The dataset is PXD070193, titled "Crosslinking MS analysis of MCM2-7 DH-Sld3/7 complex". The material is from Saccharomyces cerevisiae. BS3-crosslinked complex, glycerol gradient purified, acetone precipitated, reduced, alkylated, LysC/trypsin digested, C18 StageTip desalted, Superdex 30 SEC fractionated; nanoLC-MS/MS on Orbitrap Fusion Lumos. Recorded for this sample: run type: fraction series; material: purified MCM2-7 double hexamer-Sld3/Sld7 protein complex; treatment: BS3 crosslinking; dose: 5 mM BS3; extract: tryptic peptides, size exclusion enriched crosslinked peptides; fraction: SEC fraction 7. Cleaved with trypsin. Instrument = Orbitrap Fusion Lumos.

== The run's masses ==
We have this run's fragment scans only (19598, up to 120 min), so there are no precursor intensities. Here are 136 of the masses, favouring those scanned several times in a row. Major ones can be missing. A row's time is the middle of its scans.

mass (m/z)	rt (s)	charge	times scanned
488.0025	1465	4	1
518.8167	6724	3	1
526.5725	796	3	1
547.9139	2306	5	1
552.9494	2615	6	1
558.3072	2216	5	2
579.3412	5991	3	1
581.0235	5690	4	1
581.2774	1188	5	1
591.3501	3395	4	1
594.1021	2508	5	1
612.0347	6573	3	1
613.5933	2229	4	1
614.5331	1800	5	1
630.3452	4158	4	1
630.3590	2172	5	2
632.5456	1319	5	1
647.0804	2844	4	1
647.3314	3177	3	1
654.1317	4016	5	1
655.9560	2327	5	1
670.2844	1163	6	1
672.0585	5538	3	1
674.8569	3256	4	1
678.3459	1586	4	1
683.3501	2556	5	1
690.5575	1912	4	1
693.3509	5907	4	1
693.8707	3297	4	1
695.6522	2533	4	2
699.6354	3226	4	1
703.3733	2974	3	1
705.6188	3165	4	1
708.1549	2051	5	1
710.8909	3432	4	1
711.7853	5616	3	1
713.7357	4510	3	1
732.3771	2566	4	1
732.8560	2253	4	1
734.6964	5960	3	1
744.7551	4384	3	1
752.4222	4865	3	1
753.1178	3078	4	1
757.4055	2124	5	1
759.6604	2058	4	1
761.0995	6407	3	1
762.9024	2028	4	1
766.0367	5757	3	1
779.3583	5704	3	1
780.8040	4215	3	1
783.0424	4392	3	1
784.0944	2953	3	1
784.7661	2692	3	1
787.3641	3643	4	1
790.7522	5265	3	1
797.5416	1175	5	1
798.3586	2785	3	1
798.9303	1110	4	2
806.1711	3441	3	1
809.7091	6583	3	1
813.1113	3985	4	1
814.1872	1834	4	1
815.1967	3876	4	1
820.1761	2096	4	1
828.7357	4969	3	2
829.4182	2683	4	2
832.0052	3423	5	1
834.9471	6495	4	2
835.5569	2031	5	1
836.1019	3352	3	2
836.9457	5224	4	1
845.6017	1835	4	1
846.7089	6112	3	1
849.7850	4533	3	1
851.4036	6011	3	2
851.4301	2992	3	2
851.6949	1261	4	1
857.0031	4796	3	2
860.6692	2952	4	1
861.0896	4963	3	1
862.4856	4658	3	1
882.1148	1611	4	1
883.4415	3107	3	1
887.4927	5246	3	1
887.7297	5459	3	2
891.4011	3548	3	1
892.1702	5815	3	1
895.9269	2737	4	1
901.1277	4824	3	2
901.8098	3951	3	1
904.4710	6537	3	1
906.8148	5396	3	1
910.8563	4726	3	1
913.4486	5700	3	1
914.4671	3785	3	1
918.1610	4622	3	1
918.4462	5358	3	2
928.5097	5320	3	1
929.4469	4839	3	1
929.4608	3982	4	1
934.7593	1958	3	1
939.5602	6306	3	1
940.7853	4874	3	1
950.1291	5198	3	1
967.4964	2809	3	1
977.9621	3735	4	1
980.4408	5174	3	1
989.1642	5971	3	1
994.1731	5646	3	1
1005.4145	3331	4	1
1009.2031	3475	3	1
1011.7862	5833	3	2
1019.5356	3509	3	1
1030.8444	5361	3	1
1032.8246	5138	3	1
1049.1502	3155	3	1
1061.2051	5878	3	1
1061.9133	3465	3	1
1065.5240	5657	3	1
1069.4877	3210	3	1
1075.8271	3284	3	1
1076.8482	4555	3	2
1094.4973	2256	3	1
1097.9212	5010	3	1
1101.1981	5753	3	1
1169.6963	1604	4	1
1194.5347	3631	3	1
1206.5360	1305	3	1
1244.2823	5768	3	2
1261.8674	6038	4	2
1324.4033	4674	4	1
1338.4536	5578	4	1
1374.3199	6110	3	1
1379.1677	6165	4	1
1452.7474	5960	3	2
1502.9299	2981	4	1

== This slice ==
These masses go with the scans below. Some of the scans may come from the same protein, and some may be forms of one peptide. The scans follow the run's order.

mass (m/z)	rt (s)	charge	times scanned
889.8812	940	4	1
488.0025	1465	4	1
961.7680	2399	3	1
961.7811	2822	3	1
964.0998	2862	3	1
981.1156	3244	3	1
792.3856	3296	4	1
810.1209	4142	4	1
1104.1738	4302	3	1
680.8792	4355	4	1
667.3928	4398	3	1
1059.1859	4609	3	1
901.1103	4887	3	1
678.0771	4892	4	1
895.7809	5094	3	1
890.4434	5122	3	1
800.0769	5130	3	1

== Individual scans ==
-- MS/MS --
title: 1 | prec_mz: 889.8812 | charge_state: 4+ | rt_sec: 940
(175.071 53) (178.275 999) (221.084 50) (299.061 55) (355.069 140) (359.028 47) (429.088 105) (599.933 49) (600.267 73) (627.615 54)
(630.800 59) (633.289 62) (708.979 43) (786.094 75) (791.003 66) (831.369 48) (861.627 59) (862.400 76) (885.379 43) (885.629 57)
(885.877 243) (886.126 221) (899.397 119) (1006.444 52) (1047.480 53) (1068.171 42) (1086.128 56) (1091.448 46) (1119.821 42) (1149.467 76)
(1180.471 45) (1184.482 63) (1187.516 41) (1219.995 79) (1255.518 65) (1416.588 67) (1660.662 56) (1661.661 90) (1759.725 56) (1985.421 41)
Annotation: a2 = 175.071 | y17+++ = 599.933 | y17+++ M+1 = 600.267 | y12++ = 630.800 | y7 = 862.400 | prec-H2O++++ = 885.379 | prec-NH3++++ = 885.629 | y17++ = 899.397 | y19++ = 1006.444 | y9 = 1047.480 | b20++ = 1091.448 | b22++ = 1184.482 | b11 = 1187.516 | b23++ = 1219.995 | b24++ = 1255.518 | b13 = 1416.588 | b15 = 1660.662 | b15 M+1 = 1661.661 | b16 = 1759.725
Sequence: DSVDGVVRDEDNDEDVHNNGDAAANANNDRESK
Probability correct: 0.90
Source protein: Anaphase-promoting complex subunit CDC16 (CDC16, P09798)

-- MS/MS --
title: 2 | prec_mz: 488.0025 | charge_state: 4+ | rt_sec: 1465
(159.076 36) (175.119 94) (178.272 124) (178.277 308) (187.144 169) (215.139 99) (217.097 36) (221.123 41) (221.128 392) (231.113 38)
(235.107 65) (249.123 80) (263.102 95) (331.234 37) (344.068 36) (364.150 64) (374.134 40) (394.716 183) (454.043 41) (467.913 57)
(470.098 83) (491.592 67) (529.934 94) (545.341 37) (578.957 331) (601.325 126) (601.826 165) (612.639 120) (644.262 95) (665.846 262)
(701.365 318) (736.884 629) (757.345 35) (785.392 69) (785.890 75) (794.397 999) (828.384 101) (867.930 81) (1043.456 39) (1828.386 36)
Annotation: y1 = 175.119 | a2 = 187.144 | b2 = 215.139 | int TF-CO = 221.128 | int TF-H2O = 231.113 | int FD-CO = 235.107 | int TF = 249.123 | int FD = 263.102 | int TFD = 364.150 | y11+++ = 467.913 | y12+++ = 491.592 | y13+++ = 529.934 | y4 = 545.341 | y14+++ = 578.957 | y9++ = 601.325 | y9++ M+1 = 601.826 | y15+++ = 612.639 | y10++ = 665.846 | y11++ = 701.365 | y12++ = 736.884 | y13-H2O++ = 785.392 | y13-NH3++ = 785.890 | y13++ = 794.397 | y14++ = 867.930
Sequence: ITFDAAEFTHRDELKR
Probability correct: 0.99
Source protein: Mitochondrial morphogenesis protein SLD7 (SLD7, Q08457)

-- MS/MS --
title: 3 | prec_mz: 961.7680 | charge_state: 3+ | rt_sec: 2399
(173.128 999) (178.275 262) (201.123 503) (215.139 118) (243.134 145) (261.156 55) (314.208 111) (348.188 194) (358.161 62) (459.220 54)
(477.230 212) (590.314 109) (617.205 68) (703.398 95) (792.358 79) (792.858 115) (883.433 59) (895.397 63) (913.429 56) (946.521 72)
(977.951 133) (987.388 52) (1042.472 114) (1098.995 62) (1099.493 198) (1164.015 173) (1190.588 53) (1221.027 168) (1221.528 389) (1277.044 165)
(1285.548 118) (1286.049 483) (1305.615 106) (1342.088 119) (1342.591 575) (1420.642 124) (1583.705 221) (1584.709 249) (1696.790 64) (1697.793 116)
Annotation: a2 = 173.128 | b2 = 201.123 | int IE-CO = 215.139 | int IE = 243.134 | y2 = 261.156 | b3 = 314.208 | y3 = 348.188 | int IED = 358.161 | y4-H2O = 459.220 | y4 = 477.230 | y5 = 590.314 | y6 = 703.398 | y13++ = 792.358 | y13++ M+1 = 792.858 | y8 = 946.521 | y18++ = 1098.995 | y10 = 1190.588 | y20++ = 1221.027 | y20++ M+1 = 1221.528 | y21-NH3++ = 1277.044 | y21++ = 1285.548 | y11 = 1305.615 | y22++ = 1342.088 | y12 = 1420.642 | y13 = 1583.705 | y13 M+1 = 1584.709 | y14 = 1696.790 | y14 M+1 = 1697.793
Sequence: TVIEDENEEQIYDDEDKDLIESNK
Probability correct: 0.99
Source protein: Origin recognition complex subunit 1 (ORC1, P54784)

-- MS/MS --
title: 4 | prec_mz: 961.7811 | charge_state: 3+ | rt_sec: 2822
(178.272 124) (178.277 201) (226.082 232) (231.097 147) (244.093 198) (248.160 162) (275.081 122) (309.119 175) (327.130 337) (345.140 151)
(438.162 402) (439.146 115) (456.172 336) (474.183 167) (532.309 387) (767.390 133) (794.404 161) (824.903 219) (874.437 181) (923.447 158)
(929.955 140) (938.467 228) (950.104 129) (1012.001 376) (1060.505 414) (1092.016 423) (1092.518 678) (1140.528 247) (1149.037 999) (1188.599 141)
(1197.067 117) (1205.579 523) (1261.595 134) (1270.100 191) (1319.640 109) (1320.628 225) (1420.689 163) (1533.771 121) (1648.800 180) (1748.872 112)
Annotation: b2-H2O = 226.082 | int TE = 231.097 | b2 = 244.093 | y2 = 248.160 | int NC(+57.02) = 275.081 | b3-H2O = 327.130 | b3 = 345.140 | b4-H2O = 456.172 | b4 = 474.183 | y5 = 532.309 | y13++ = 767.390 | y7 = 794.404 | y14++ = 824.903 | y15++ = 874.437 | y8 = 923.447 | y16-NH3++ = 929.955 | y16++ = 938.467 | y17++ = 1012.001 | y9 = 1060.505 | y18++ = 1092.016 | y18++ M+1 = 1092.518 | y19-NH3++ = 1140.528 | y19++ = 1149.037 | y10 = 1188.599 | y20-NH3++ = 1197.067 | y20++ = 1205.579 | y21-NH3++ = 1261.595 | y21++ = 1270.100 | y11 = 1319.640 | y22++ = 1320.628 | y12 = 1420.689 | y13 = 1533.771 | y14 = 1648.800
Sequence: ENTELNC(+57.02)FQVDLTMKHEFDGQVTK
Probability correct: 0.99
Source protein: Mitochondrial morphogenesis protein SLD7 (SLD7, Q08457)

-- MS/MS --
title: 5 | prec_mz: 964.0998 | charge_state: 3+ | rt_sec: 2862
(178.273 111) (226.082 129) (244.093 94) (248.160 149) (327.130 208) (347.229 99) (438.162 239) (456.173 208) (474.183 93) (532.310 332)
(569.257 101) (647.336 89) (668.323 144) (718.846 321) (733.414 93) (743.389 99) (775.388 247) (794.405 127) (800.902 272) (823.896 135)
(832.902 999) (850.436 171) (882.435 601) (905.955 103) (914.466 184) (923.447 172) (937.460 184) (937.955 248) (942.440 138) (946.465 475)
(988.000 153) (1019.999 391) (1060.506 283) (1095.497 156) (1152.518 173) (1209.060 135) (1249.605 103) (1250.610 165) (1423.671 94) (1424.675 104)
Relative to scan 4, this peptide measures about 6.96 Da heavier. Shared peaks include scan 4's b2, b4, y2, y5, y7, y8 and y9. Shifted by that mass, divided by the ion's charge: scan 4's y18++ to 1095.497, y19++ to 1152.518, y20++ to 1209.060.
Annotation: b2-H2O = 226.082 | b2 = 244.093 | y2 = 248.160 | b3-H2O = 327.130 | y3 = 347.229 | b4-H2O = 456.173 | b4 = 474.183 | y5 = 532.310 | b5-H2O = 569.257 | y6 = 647.336 | y11++ = 668.323 | y12++ = 718.846 | y13-CH4SO++ = 743.389 | y13++ = 775.388 | y7 = 794.405 | y14-CH4SO++ = 800.902 | y14-H2O++ = 823.896 | y14++ = 832.902 | y15-CH4SO++ = 850.436 | y15++ = 882.435 | y16-CH4SO++ = 914.466 | y8 = 923.447 | y16-H2O++ = 937.460 | y16-NH3++ = 937.955 | y16++ = 946.465 | y17-CH4SO++ = 988.000 | y17++ = 1019.999 | y9 = 1060.506 | y18++ = 1095.497 | y19++ = 1152.518 | y20++ = 1209.060
Sequence: ENTELNC(+47.98)FQVDLTM(+15.99)KHEFDGQVTK
Probability correct: 0.90
Source protein: Mitochondrial morphogenesis protein SLD7 (SLD7, Q08457)

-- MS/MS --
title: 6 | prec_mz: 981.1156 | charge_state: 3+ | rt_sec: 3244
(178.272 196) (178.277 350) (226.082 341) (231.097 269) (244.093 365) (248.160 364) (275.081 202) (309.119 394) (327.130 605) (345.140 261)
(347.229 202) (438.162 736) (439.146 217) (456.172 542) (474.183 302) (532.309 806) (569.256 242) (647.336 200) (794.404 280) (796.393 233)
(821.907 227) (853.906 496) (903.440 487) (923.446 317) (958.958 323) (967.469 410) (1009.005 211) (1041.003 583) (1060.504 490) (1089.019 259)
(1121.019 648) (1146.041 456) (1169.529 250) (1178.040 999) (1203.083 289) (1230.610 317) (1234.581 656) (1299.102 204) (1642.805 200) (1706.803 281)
Relative to scan 5, the neutral mass is about 51.05 Da heavier. Shared peaks include scan 5's b4, y2, y3, y5, y6, y7, y8 and y9. Moved by the same mass, divided by the ion's charge: that scan's y18++ to 1121.019, y19++ to 1178.040, y20++ to 1234.581.
Annotation: b2-H2O = 226.082 | int TE = 231.097 | b2 = 244.093 | y2 = 248.160 | int NC(+57.02) = 275.081 | b3-H2O = 327.130 | b3 = 345.140 | y3 = 347.229 | b4-H2O = 456.172 | b4 = 474.183 | y5 = 532.309 | b5-H2O = 569.256 | y6 = 647.336 | y7 = 794.404 | y13++ = 796.393 | y14-CH4SO++ = 821.907 | y14++ = 853.906 | y15++ = 903.440 | y8 = 923.446 | y16-NH3++ = 958.958 | y16++ = 967.469 | y17-CH4SO++ = 1009.005 | y17++ = 1041.003 | y9 = 1060.504 | y18-CH4SO++ = 1089.019 | y18++ = 1121.019 | y19-CH4SO++ = 1146.041 | y19-NH3++ = 1169.529 | y19++ = 1178.040 | y10 = 1230.610 | y20++ = 1234.581 | y21++ = 1299.102 | y14-CH4SO = 1642.805 | y14 = 1706.803
Sequence: ENTELNC(+57.02)FQVDLTM(+15.99)K(+42.01)HEFDGQVTK
Probability correct: 0.90
Source protein: Mitochondrial morphogenesis protein SLD7 (SLD7, Q08457)

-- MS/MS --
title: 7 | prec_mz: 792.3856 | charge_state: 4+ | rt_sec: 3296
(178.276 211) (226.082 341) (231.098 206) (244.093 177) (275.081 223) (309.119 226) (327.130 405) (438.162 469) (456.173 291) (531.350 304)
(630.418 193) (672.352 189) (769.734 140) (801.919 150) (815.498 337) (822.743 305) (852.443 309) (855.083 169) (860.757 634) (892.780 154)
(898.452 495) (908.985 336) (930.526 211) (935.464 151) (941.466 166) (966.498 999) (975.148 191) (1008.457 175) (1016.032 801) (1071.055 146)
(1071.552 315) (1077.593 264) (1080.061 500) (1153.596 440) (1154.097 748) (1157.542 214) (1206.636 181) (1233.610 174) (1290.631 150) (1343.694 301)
Compared with scan 6, the neutral mass is about 225.19 Da heavier. The peaks in common include that scan's b2. Moved by the same mass, divided by the ion's charge: scan 6's y13++ to 908.985 (y15++ here), y14++ to 966.498 (y16++ here), y15++ to 1016.032 (y17++ here), y16++ to 1080.061 (y18++ here), y17++ to 1153.596 (y19++ here).
Annotation: b2-H2O = 226.082 | int TE = 231.098 | b2 = 244.093 | int NC(+57.02) = 275.081 | b3-H2O = 327.130 | b4-H2O = 456.173 | y4 = 531.350 | y5 = 630.418 | y11++ = 672.352 | y13++ = 801.919 | y7 = 815.498 | y20+++ = 822.743 | y14++ = 852.443 | y21+++ = 860.757 | y22+++ = 898.452 | y15++ = 908.985 | y8 = 930.526 | y23+++ = 941.466 | y16++ = 966.498 | y24+++ = 975.148 | y17++ = 1016.032 | y18-H2O++ = 1071.055 | y18-NH3++ = 1071.552 | y9 = 1077.593 | y18++ = 1080.061 | y19++ = 1153.596 | y19++ M+1 = 1154.097 | y10 = 1206.636 | y20++ = 1233.610 | y21++ = 1290.631 | y11 = 1343.694
Sequence: ENTELNC(+57.02)FQVDLTMKHEFDGQVTK(+42.01)LK
Probability correct: 0.85
Source protein: Mitochondrial morphogenesis protein SLD7 (SLD7, Q08457)

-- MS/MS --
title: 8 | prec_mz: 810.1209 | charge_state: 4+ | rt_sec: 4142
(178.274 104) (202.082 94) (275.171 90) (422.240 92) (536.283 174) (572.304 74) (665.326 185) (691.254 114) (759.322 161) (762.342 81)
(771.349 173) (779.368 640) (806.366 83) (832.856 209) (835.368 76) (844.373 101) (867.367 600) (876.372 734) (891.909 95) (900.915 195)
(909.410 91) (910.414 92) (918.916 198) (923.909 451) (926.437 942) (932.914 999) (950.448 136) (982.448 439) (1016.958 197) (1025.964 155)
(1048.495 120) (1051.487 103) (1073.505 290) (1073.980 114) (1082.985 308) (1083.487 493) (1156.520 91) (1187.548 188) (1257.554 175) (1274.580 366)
Annotation: int SN = 202.082 | y2 = 275.171 | y3 = 422.240 | y4 = 536.283 | y5 = 665.326 | b6 = 691.254 | b13++ = 759.322 | y6-NH3 = 762.342 | b20+++ = 771.349 | y6 = 779.368 | b14++ = 832.856 | b15-H2O++ = 867.367 | b15++ = 876.372 | y7-NH3 = 909.410 | y7-NH3 M+1 = 910.414 | b16-H2O++ = 923.909 | y7 = 926.437 | b16++ = 932.914 | b17++ = 982.448 | b18-H2O++ = 1016.958 | b18++ = 1025.964 | y8 = 1073.505 | b19-H2O++ = 1073.980 | b19++ = 1082.985 | b19++ M+1 = 1083.487 | b20++ = 1156.520 | y9 = 1187.548 | y10-NH3 = 1257.554 | y10 = 1274.580
Sequence: HTM(+15.99)SM(+15.99)APDVTREEFSLVSNFFNENFQK
Probability correct: 0.99
Source protein: Origin recognition complex subunit 2 (ORC2, P32833)

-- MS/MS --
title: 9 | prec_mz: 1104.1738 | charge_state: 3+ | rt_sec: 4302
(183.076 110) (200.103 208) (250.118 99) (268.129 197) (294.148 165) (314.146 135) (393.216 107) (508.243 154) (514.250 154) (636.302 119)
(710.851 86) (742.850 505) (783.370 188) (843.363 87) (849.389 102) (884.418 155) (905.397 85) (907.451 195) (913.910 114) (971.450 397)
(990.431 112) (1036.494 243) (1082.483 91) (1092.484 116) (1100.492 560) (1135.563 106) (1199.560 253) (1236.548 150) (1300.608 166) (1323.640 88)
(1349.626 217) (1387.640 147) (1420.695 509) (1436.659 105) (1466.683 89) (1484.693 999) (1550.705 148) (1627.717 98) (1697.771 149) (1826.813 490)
Annotation: b2-NH3 = 183.076 | b2 = 200.103 | y2 = 294.148 | b3 = 314.146 | y3 = 393.216 | y4 = 508.243 | int PSTVE = 514.250 | y5 = 636.302 | y13-CH4SO++ = 710.851 | y13++ = 742.850 | y6 = 783.370 | b14++ = 849.389 | y7 = 884.418 | b15-NH3++ = 905.397 | y8-CH4SO = 907.451 | b15++ = 913.910 | y8 = 971.450 | y9-CH4SO = 1036.494 | y9-H2O = 1082.483 | y9 = 1100.492 | y10-CH4SO = 1135.563 | y10 = 1199.560 | b10 = 1236.548 | y11 = 1300.608 | y12-CH4SO = 1323.640 | b11 = 1349.626 | y12 = 1387.640 | y13-CH4SO = 1420.695 | b12 = 1436.659 | y13-H2O = 1466.683 | y13 = 1484.693 | b13 = 1550.705 | b14 = 1697.771 | b15 = 1826.813
Sequence: AQNYNFVFHDISNFEPSTVESTFQDVM(+15.99)K
Probability correct: 0.99
Source protein: Origin recognition complex subunit 2 (ORC2, P32833)

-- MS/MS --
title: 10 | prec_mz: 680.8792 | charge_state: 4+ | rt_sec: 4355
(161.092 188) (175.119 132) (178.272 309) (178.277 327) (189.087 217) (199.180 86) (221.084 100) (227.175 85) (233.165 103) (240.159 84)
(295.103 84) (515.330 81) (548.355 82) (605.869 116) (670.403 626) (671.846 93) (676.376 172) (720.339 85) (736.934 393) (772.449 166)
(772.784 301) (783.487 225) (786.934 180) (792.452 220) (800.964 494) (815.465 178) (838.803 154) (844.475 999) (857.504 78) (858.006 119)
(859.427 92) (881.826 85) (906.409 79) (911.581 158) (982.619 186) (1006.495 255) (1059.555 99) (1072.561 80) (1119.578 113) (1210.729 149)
Annotation: a2 = 161.092 | y1 = 175.119 | b2 = 189.087 | y9++ = 548.355 | y10++ = 605.869 | y5 = 670.403 | prec-NH3++++ = 676.376 | y12++ = 736.934 | y19+++ = 772.449 | y19+++ M+1 = 772.784 | y6 = 783.487 | y13-NH3++ = 792.452 | y13++ = 800.964 | y20+++ = 815.465 | y21+++ = 844.475 | y14++ = 857.504 | y14++ M+1 = 858.006 | b8 = 859.427 | y7 = 911.581 | y8 = 982.619 | b9 = 1006.495 | b10 = 1119.578 | y10 = 1210.729
Sequence: STSELRGQFIQYVDLAKLPLWVR isolated at M+1
Probability correct: 0.99
Source protein: Mitochondrial morphogenesis protein SLD7 (SLD7, Q08457)

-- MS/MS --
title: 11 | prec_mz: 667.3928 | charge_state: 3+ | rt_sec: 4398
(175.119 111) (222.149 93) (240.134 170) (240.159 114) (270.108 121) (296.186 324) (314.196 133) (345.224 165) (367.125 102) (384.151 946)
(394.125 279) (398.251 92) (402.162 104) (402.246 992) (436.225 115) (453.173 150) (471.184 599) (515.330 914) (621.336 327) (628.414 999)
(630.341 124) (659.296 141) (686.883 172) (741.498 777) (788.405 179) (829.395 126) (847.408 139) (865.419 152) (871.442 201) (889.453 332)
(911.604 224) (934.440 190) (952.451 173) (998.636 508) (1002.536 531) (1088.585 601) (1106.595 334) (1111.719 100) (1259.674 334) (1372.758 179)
Annotation: y1 = 175.119 | y3 = 345.224 | b3 = 398.251 | y4 = 402.246 | b7-H2O++ = 436.225 | y5 = 515.330 | b10-H2O++ = 621.336 | y6 = 628.414 | b10++ = 630.341 | b11++ = 686.883 | y7 = 741.498 | b6 = 788.405 | b7-H2O = 871.442 | b7 = 889.453 | y8 = 911.604 | y9 = 998.636 | b8 = 1002.536 | y10 = 1111.719 | b10 = 1259.674 | b11 = 1372.758
Sequence: RLQFNETLSK(+42.01)LILGGLR
Probability correct: 0.90
Source protein: Mitochondrial morphogenesis protein SLD7 (SLD7, Q08457)

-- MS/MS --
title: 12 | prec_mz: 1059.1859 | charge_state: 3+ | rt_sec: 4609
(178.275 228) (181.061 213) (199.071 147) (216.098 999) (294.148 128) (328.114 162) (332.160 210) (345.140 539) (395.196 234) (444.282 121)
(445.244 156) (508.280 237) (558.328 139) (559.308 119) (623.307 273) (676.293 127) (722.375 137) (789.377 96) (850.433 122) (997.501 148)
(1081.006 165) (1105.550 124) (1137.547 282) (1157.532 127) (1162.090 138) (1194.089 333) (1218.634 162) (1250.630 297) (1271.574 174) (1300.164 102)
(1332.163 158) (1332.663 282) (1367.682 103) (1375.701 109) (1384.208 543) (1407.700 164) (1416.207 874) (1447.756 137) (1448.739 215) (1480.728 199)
Annotation: b2-NH3 = 199.071 | b2 = 216.098 | y2 = 294.148 | b3-NH3 = 328.114 | int PAY = 332.160 | b3 = 345.140 | y3 = 395.196 | y4-CH4SO = 444.282 | int PAYL = 445.244 | y4 = 508.280 | int PAYLI = 558.328 | y5-CH4SO = 559.308 | y5 = 623.307 | b6 = 676.293 | y6 = 722.375 | b7 = 789.377 | y7 = 850.433 | y8 = 997.501 | y17++ = 1081.006 | y18-CH4SO++ = 1105.550 | y18++ = 1137.547 | y9 = 1157.532 | y19-CH4SO++ = 1162.090 | y19++ = 1194.089 | y20-CH4SO++ = 1218.634 | y20++ = 1250.630 | y10 = 1271.574 | y21-CH4SO++ = 1300.164 | y21++ = 1332.163 | y21++ M+1 = 1332.663 | y22++ = 1367.682 | y23-CH4SO++ = 1384.208 | y23-NH3++ = 1407.700 | y23++ = 1416.207 | b12 = 1447.756 | y24-CH4SO++ = 1448.739 | y24++ = 1480.728
Sequence: SQEPAYLIIFRENTELNC(+57.02)FQVDLTM(+15.99)K
Probability correct: 0.99
Source protein: Mitochondrial morphogenesis protein SLD7 (SLD7, Q08457)

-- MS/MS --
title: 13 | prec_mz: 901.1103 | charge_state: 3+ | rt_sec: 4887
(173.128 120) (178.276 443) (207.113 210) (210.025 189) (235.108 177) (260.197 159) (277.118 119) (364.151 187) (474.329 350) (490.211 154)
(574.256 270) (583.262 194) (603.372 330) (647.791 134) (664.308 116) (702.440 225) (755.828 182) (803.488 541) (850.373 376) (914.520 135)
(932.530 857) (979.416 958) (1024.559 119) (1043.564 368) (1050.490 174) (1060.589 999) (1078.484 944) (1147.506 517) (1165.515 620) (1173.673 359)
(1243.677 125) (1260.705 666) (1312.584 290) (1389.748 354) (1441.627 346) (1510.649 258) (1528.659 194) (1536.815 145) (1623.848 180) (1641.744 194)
Annotation: int SF-CO = 207.113 | int SF = 235.108 | y2 = 260.197 | int FE = 277.118 | int SFE = 364.151 | y4 = 474.329 | b9++ = 490.211 | b11-H2O++ = 574.256 | b11++ = 583.262 | y5 = 603.372 | b12-H2O++ = 647.791 | b6 = 664.308 | y6 = 702.440 | b14-H2O++ = 755.828 | y7 = 803.488 | b8 = 850.373 | y8-H2O = 914.520 | y8 = 932.530 | b9 = 979.416 | y9-NH3 = 1043.564 | a10 = 1050.490 | y9 = 1060.589 | b10 = 1078.484 | b11-H2O = 1147.506 | b11 = 1165.515 | y10 = 1173.673 | y11-NH3 = 1243.677 | y11 = 1260.705 | b12 = 1312.584 | y12 = 1389.748 | b13 = 1441.627 | b14-H2O = 1510.649 | b14 = 1528.659 | y13 = 1536.815 | y14 = 1623.848 | b15 = 1641.744
Sequence: RISM(+31.99)GSGEEVSFESLQETVETLLK
Probability correct: 0.80
Source protein: Mitochondrial morphogenesis protein SLD7 (SLD7, Q08457), if the peptide is right

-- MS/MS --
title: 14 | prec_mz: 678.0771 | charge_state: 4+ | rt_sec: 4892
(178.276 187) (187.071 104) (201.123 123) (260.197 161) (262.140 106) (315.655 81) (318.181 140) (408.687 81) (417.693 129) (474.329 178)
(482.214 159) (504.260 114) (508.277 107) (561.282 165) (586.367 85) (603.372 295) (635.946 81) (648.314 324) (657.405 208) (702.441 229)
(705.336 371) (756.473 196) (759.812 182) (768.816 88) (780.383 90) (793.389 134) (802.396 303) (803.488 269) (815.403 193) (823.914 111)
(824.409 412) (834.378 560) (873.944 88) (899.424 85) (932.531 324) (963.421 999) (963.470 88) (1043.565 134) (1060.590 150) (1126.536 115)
Annotation: int GE = 187.071 | int IS = 201.123 | y2 = 260.197 | b6-H2O++ = 315.655 | b8-H2O++ = 408.687 | b8++ = 417.693 | y4 = 474.329 | b9++ = 482.214 | b4 = 504.260 | b5 = 561.282 | y5 = 603.372 | b6 = 648.314 | y6 = 702.441 | b7 = 705.336 | b14-H2O++ = 759.812 | b14++ = 768.816 | y7 = 803.488 | y14-H2O++ = 815.403 | y14++ = 824.409 | b8 = 834.378 | y15++ = 873.944 | b9-CH4SO = 899.424 | y8 = 932.531 | b9 = 963.421 | y9-NH3 = 1043.565 | y9 = 1060.590
Sequence: RISM(+15.99)GSGEEVSFESLQETVETLLK plus an aluminium ion in place of three protons (+23.958 Da), site not determined
Probability correct: 0.90
Source protein: Mitochondrial morphogenesis protein SLD7 (SLD7, Q08457)

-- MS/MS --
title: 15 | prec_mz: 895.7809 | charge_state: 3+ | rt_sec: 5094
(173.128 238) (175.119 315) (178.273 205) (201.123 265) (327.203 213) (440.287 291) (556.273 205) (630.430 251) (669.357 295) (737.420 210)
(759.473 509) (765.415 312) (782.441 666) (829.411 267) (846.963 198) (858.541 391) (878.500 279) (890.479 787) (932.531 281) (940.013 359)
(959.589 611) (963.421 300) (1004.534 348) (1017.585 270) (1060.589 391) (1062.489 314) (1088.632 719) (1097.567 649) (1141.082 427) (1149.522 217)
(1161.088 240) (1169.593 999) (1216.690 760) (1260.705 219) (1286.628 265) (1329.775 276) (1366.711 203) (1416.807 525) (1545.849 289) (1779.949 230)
Annotation: none made
Sequence: no peptide assigned

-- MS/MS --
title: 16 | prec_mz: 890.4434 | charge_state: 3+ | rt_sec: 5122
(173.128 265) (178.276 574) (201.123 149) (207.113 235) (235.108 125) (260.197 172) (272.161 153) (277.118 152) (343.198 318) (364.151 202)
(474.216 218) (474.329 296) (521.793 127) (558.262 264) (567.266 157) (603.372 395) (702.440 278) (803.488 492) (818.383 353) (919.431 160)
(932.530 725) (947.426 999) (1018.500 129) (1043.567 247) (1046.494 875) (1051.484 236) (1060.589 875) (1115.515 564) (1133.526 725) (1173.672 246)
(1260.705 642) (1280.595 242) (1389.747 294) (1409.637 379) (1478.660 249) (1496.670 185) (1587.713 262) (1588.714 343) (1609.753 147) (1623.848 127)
Compared with scan 14, the neutral mass is about 39.97 Da lighter. Recurring here: scan 14's y2, y4, y5, y6, y7, y8 and y9.
Annotation: int IS-CO = 173.128 | int IS = 201.123 | int SF-CO = 207.113 | int SF = 235.108 | y2 = 260.197 | int FE = 277.118 | int SFE = 364.151 | b9++ = 474.216 | y4 = 474.329 | y9-H2O++ = 521.793 | b11-H2O++ = 558.262 | b11++ = 567.266 | y5 = 603.372 | y6 = 702.440 | y7 = 803.488 | b8 = 818.383 | a9 = 919.431 | y8 = 932.530 | b9 = 947.426 | a10 = 1018.500 | y9-NH3 = 1043.567 | b10 = 1046.494 | y9 = 1060.589 | b11-H2O = 1115.515 | b11 = 1133.526 | y10 = 1173.672 | y11 = 1260.705 | b12 = 1280.595 | y12 = 1389.747 | b13 = 1409.637 | b14-H2O = 1478.660 | b14 = 1496.670 | b15 = 1609.753 | y14 = 1623.848
Sequence: RISMGSGEEVSFESLQETVETLLK
Probability correct: 0.90
Source protein: Mitochondrial morphogenesis protein SLD7 (SLD7, Q08457)

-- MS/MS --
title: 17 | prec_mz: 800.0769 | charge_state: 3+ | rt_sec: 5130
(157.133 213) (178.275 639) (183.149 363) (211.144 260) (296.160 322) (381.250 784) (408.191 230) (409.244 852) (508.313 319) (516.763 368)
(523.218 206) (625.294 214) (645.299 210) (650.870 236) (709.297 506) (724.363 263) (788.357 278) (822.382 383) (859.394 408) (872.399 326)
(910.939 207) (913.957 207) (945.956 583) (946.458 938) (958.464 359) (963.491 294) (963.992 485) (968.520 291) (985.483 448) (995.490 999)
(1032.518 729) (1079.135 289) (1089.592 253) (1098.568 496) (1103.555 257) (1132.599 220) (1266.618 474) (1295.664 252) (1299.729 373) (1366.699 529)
Annotation: int PL-CO = 183.149 | int PL = 211.144 | b3 = 296.160 | a4 = 381.250 | y3 = 408.191 | b4 = 409.244 | b5 = 508.313 | y8++ = 516.763 | y4 = 523.218 | y10-NH3++ = 625.294 | y5-CH4SO = 645.299 | y5 = 709.297 | y6 = 822.382 | y16-CH4SO++ = 913.957 | y16++ = 945.956 | y16++ M+1 = 946.458 | y17-CH4SO++ = 963.491 | y17-CH4SO++ M+1 = 963.992 | y8-CH4SO = 968.520 | y17++ = 995.490 | y8 = 1032.518 | y9 = 1103.555 | b11 = 1132.599 | y10 = 1266.618 | b12 = 1295.664 | b13 = 1366.699
Sequence: (-17.03)-QIAIVASTDHIYAPLLWDNM(+15.99)K
Probability correct: 0.99
Source protein: Origin recognition complex subunit 2 (ORC2, P32833)

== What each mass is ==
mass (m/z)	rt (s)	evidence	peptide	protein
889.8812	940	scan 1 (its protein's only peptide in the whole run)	DSVDGVVRDEDNDEDVHNNGDAAANANNDRESK	CDC16 (rests on one peptide)
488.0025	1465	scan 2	ITFDAAEFTHRDELKR	SLD7
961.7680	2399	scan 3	TVIEDENEEQIYDDEDKDLIESNK	ORC1
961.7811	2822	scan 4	ENTELNC(+57.02)FQVDLTMKHEFDGQVTK	SLD7
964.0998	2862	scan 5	ENTELNC(+47.98)FQVDLTM(+15.99)KHEFDGQVTK	SLD7
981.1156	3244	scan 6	ENTELNC(+57.02)FQVDLTM(+15.99)K(+42.01)HEFDGQVTK	SLD7
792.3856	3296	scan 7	ENTELNC(+57.02)FQVDLTMKHEFDGQVTK(+42.01)LK	SLD7
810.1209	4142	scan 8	HTM(+15.99)SM(+15.99)APDVTREEFSLVSNFFNENFQK	ORC2
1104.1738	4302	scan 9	AQNYNFVFHDISNFEPSTVESTFQDVM(+15.99)K	ORC2
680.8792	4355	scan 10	STSELRGQFIQYVDLAKLPLWVR isolated at M+1	SLD7
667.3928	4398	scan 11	RLQFNETLSK(+42.01)LILGGLR	SLD7
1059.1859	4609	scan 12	SQEPAYLIIFRENTELNC(+57.02)FQVDLTM(+15.99)K	SLD7
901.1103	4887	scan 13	RISM(+31.99)GSGEEVSFESLQETVETLLK (uncertain)	SLD7, if the peptide is right
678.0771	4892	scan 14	RISM(+15.99)GSGEEVSFESLQETVETLLK and an aluminium ion in place of three protons (+23.958 Da), position not fixed by the fragments	SLD7
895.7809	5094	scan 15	unlabelled	-
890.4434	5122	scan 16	RISMGSGEEVSFESLQETVETLLK	SLD7
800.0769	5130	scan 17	(-17.03)-QIAIVASTDHIYAPLLWDNM(+15.99)K	ORC2

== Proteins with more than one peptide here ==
- Scans 2, 4, 5, 6, 7, 10, 11, 12, 14 and 16: 7 peptides of Mitochondrial morphogenesis protein SLD7 (SLD7, Q08457). These scans cover residues 36-58, 101-137, 181-197 and 214-252 of its 257 residues. Scan 13 may belong here too.
- Scans 8, 9 and 17: 3 peptides of Origin recognition complex subunit 2 (ORC2, P32833). These scans cover residues 261-287 and 449-497 of its 620 residues.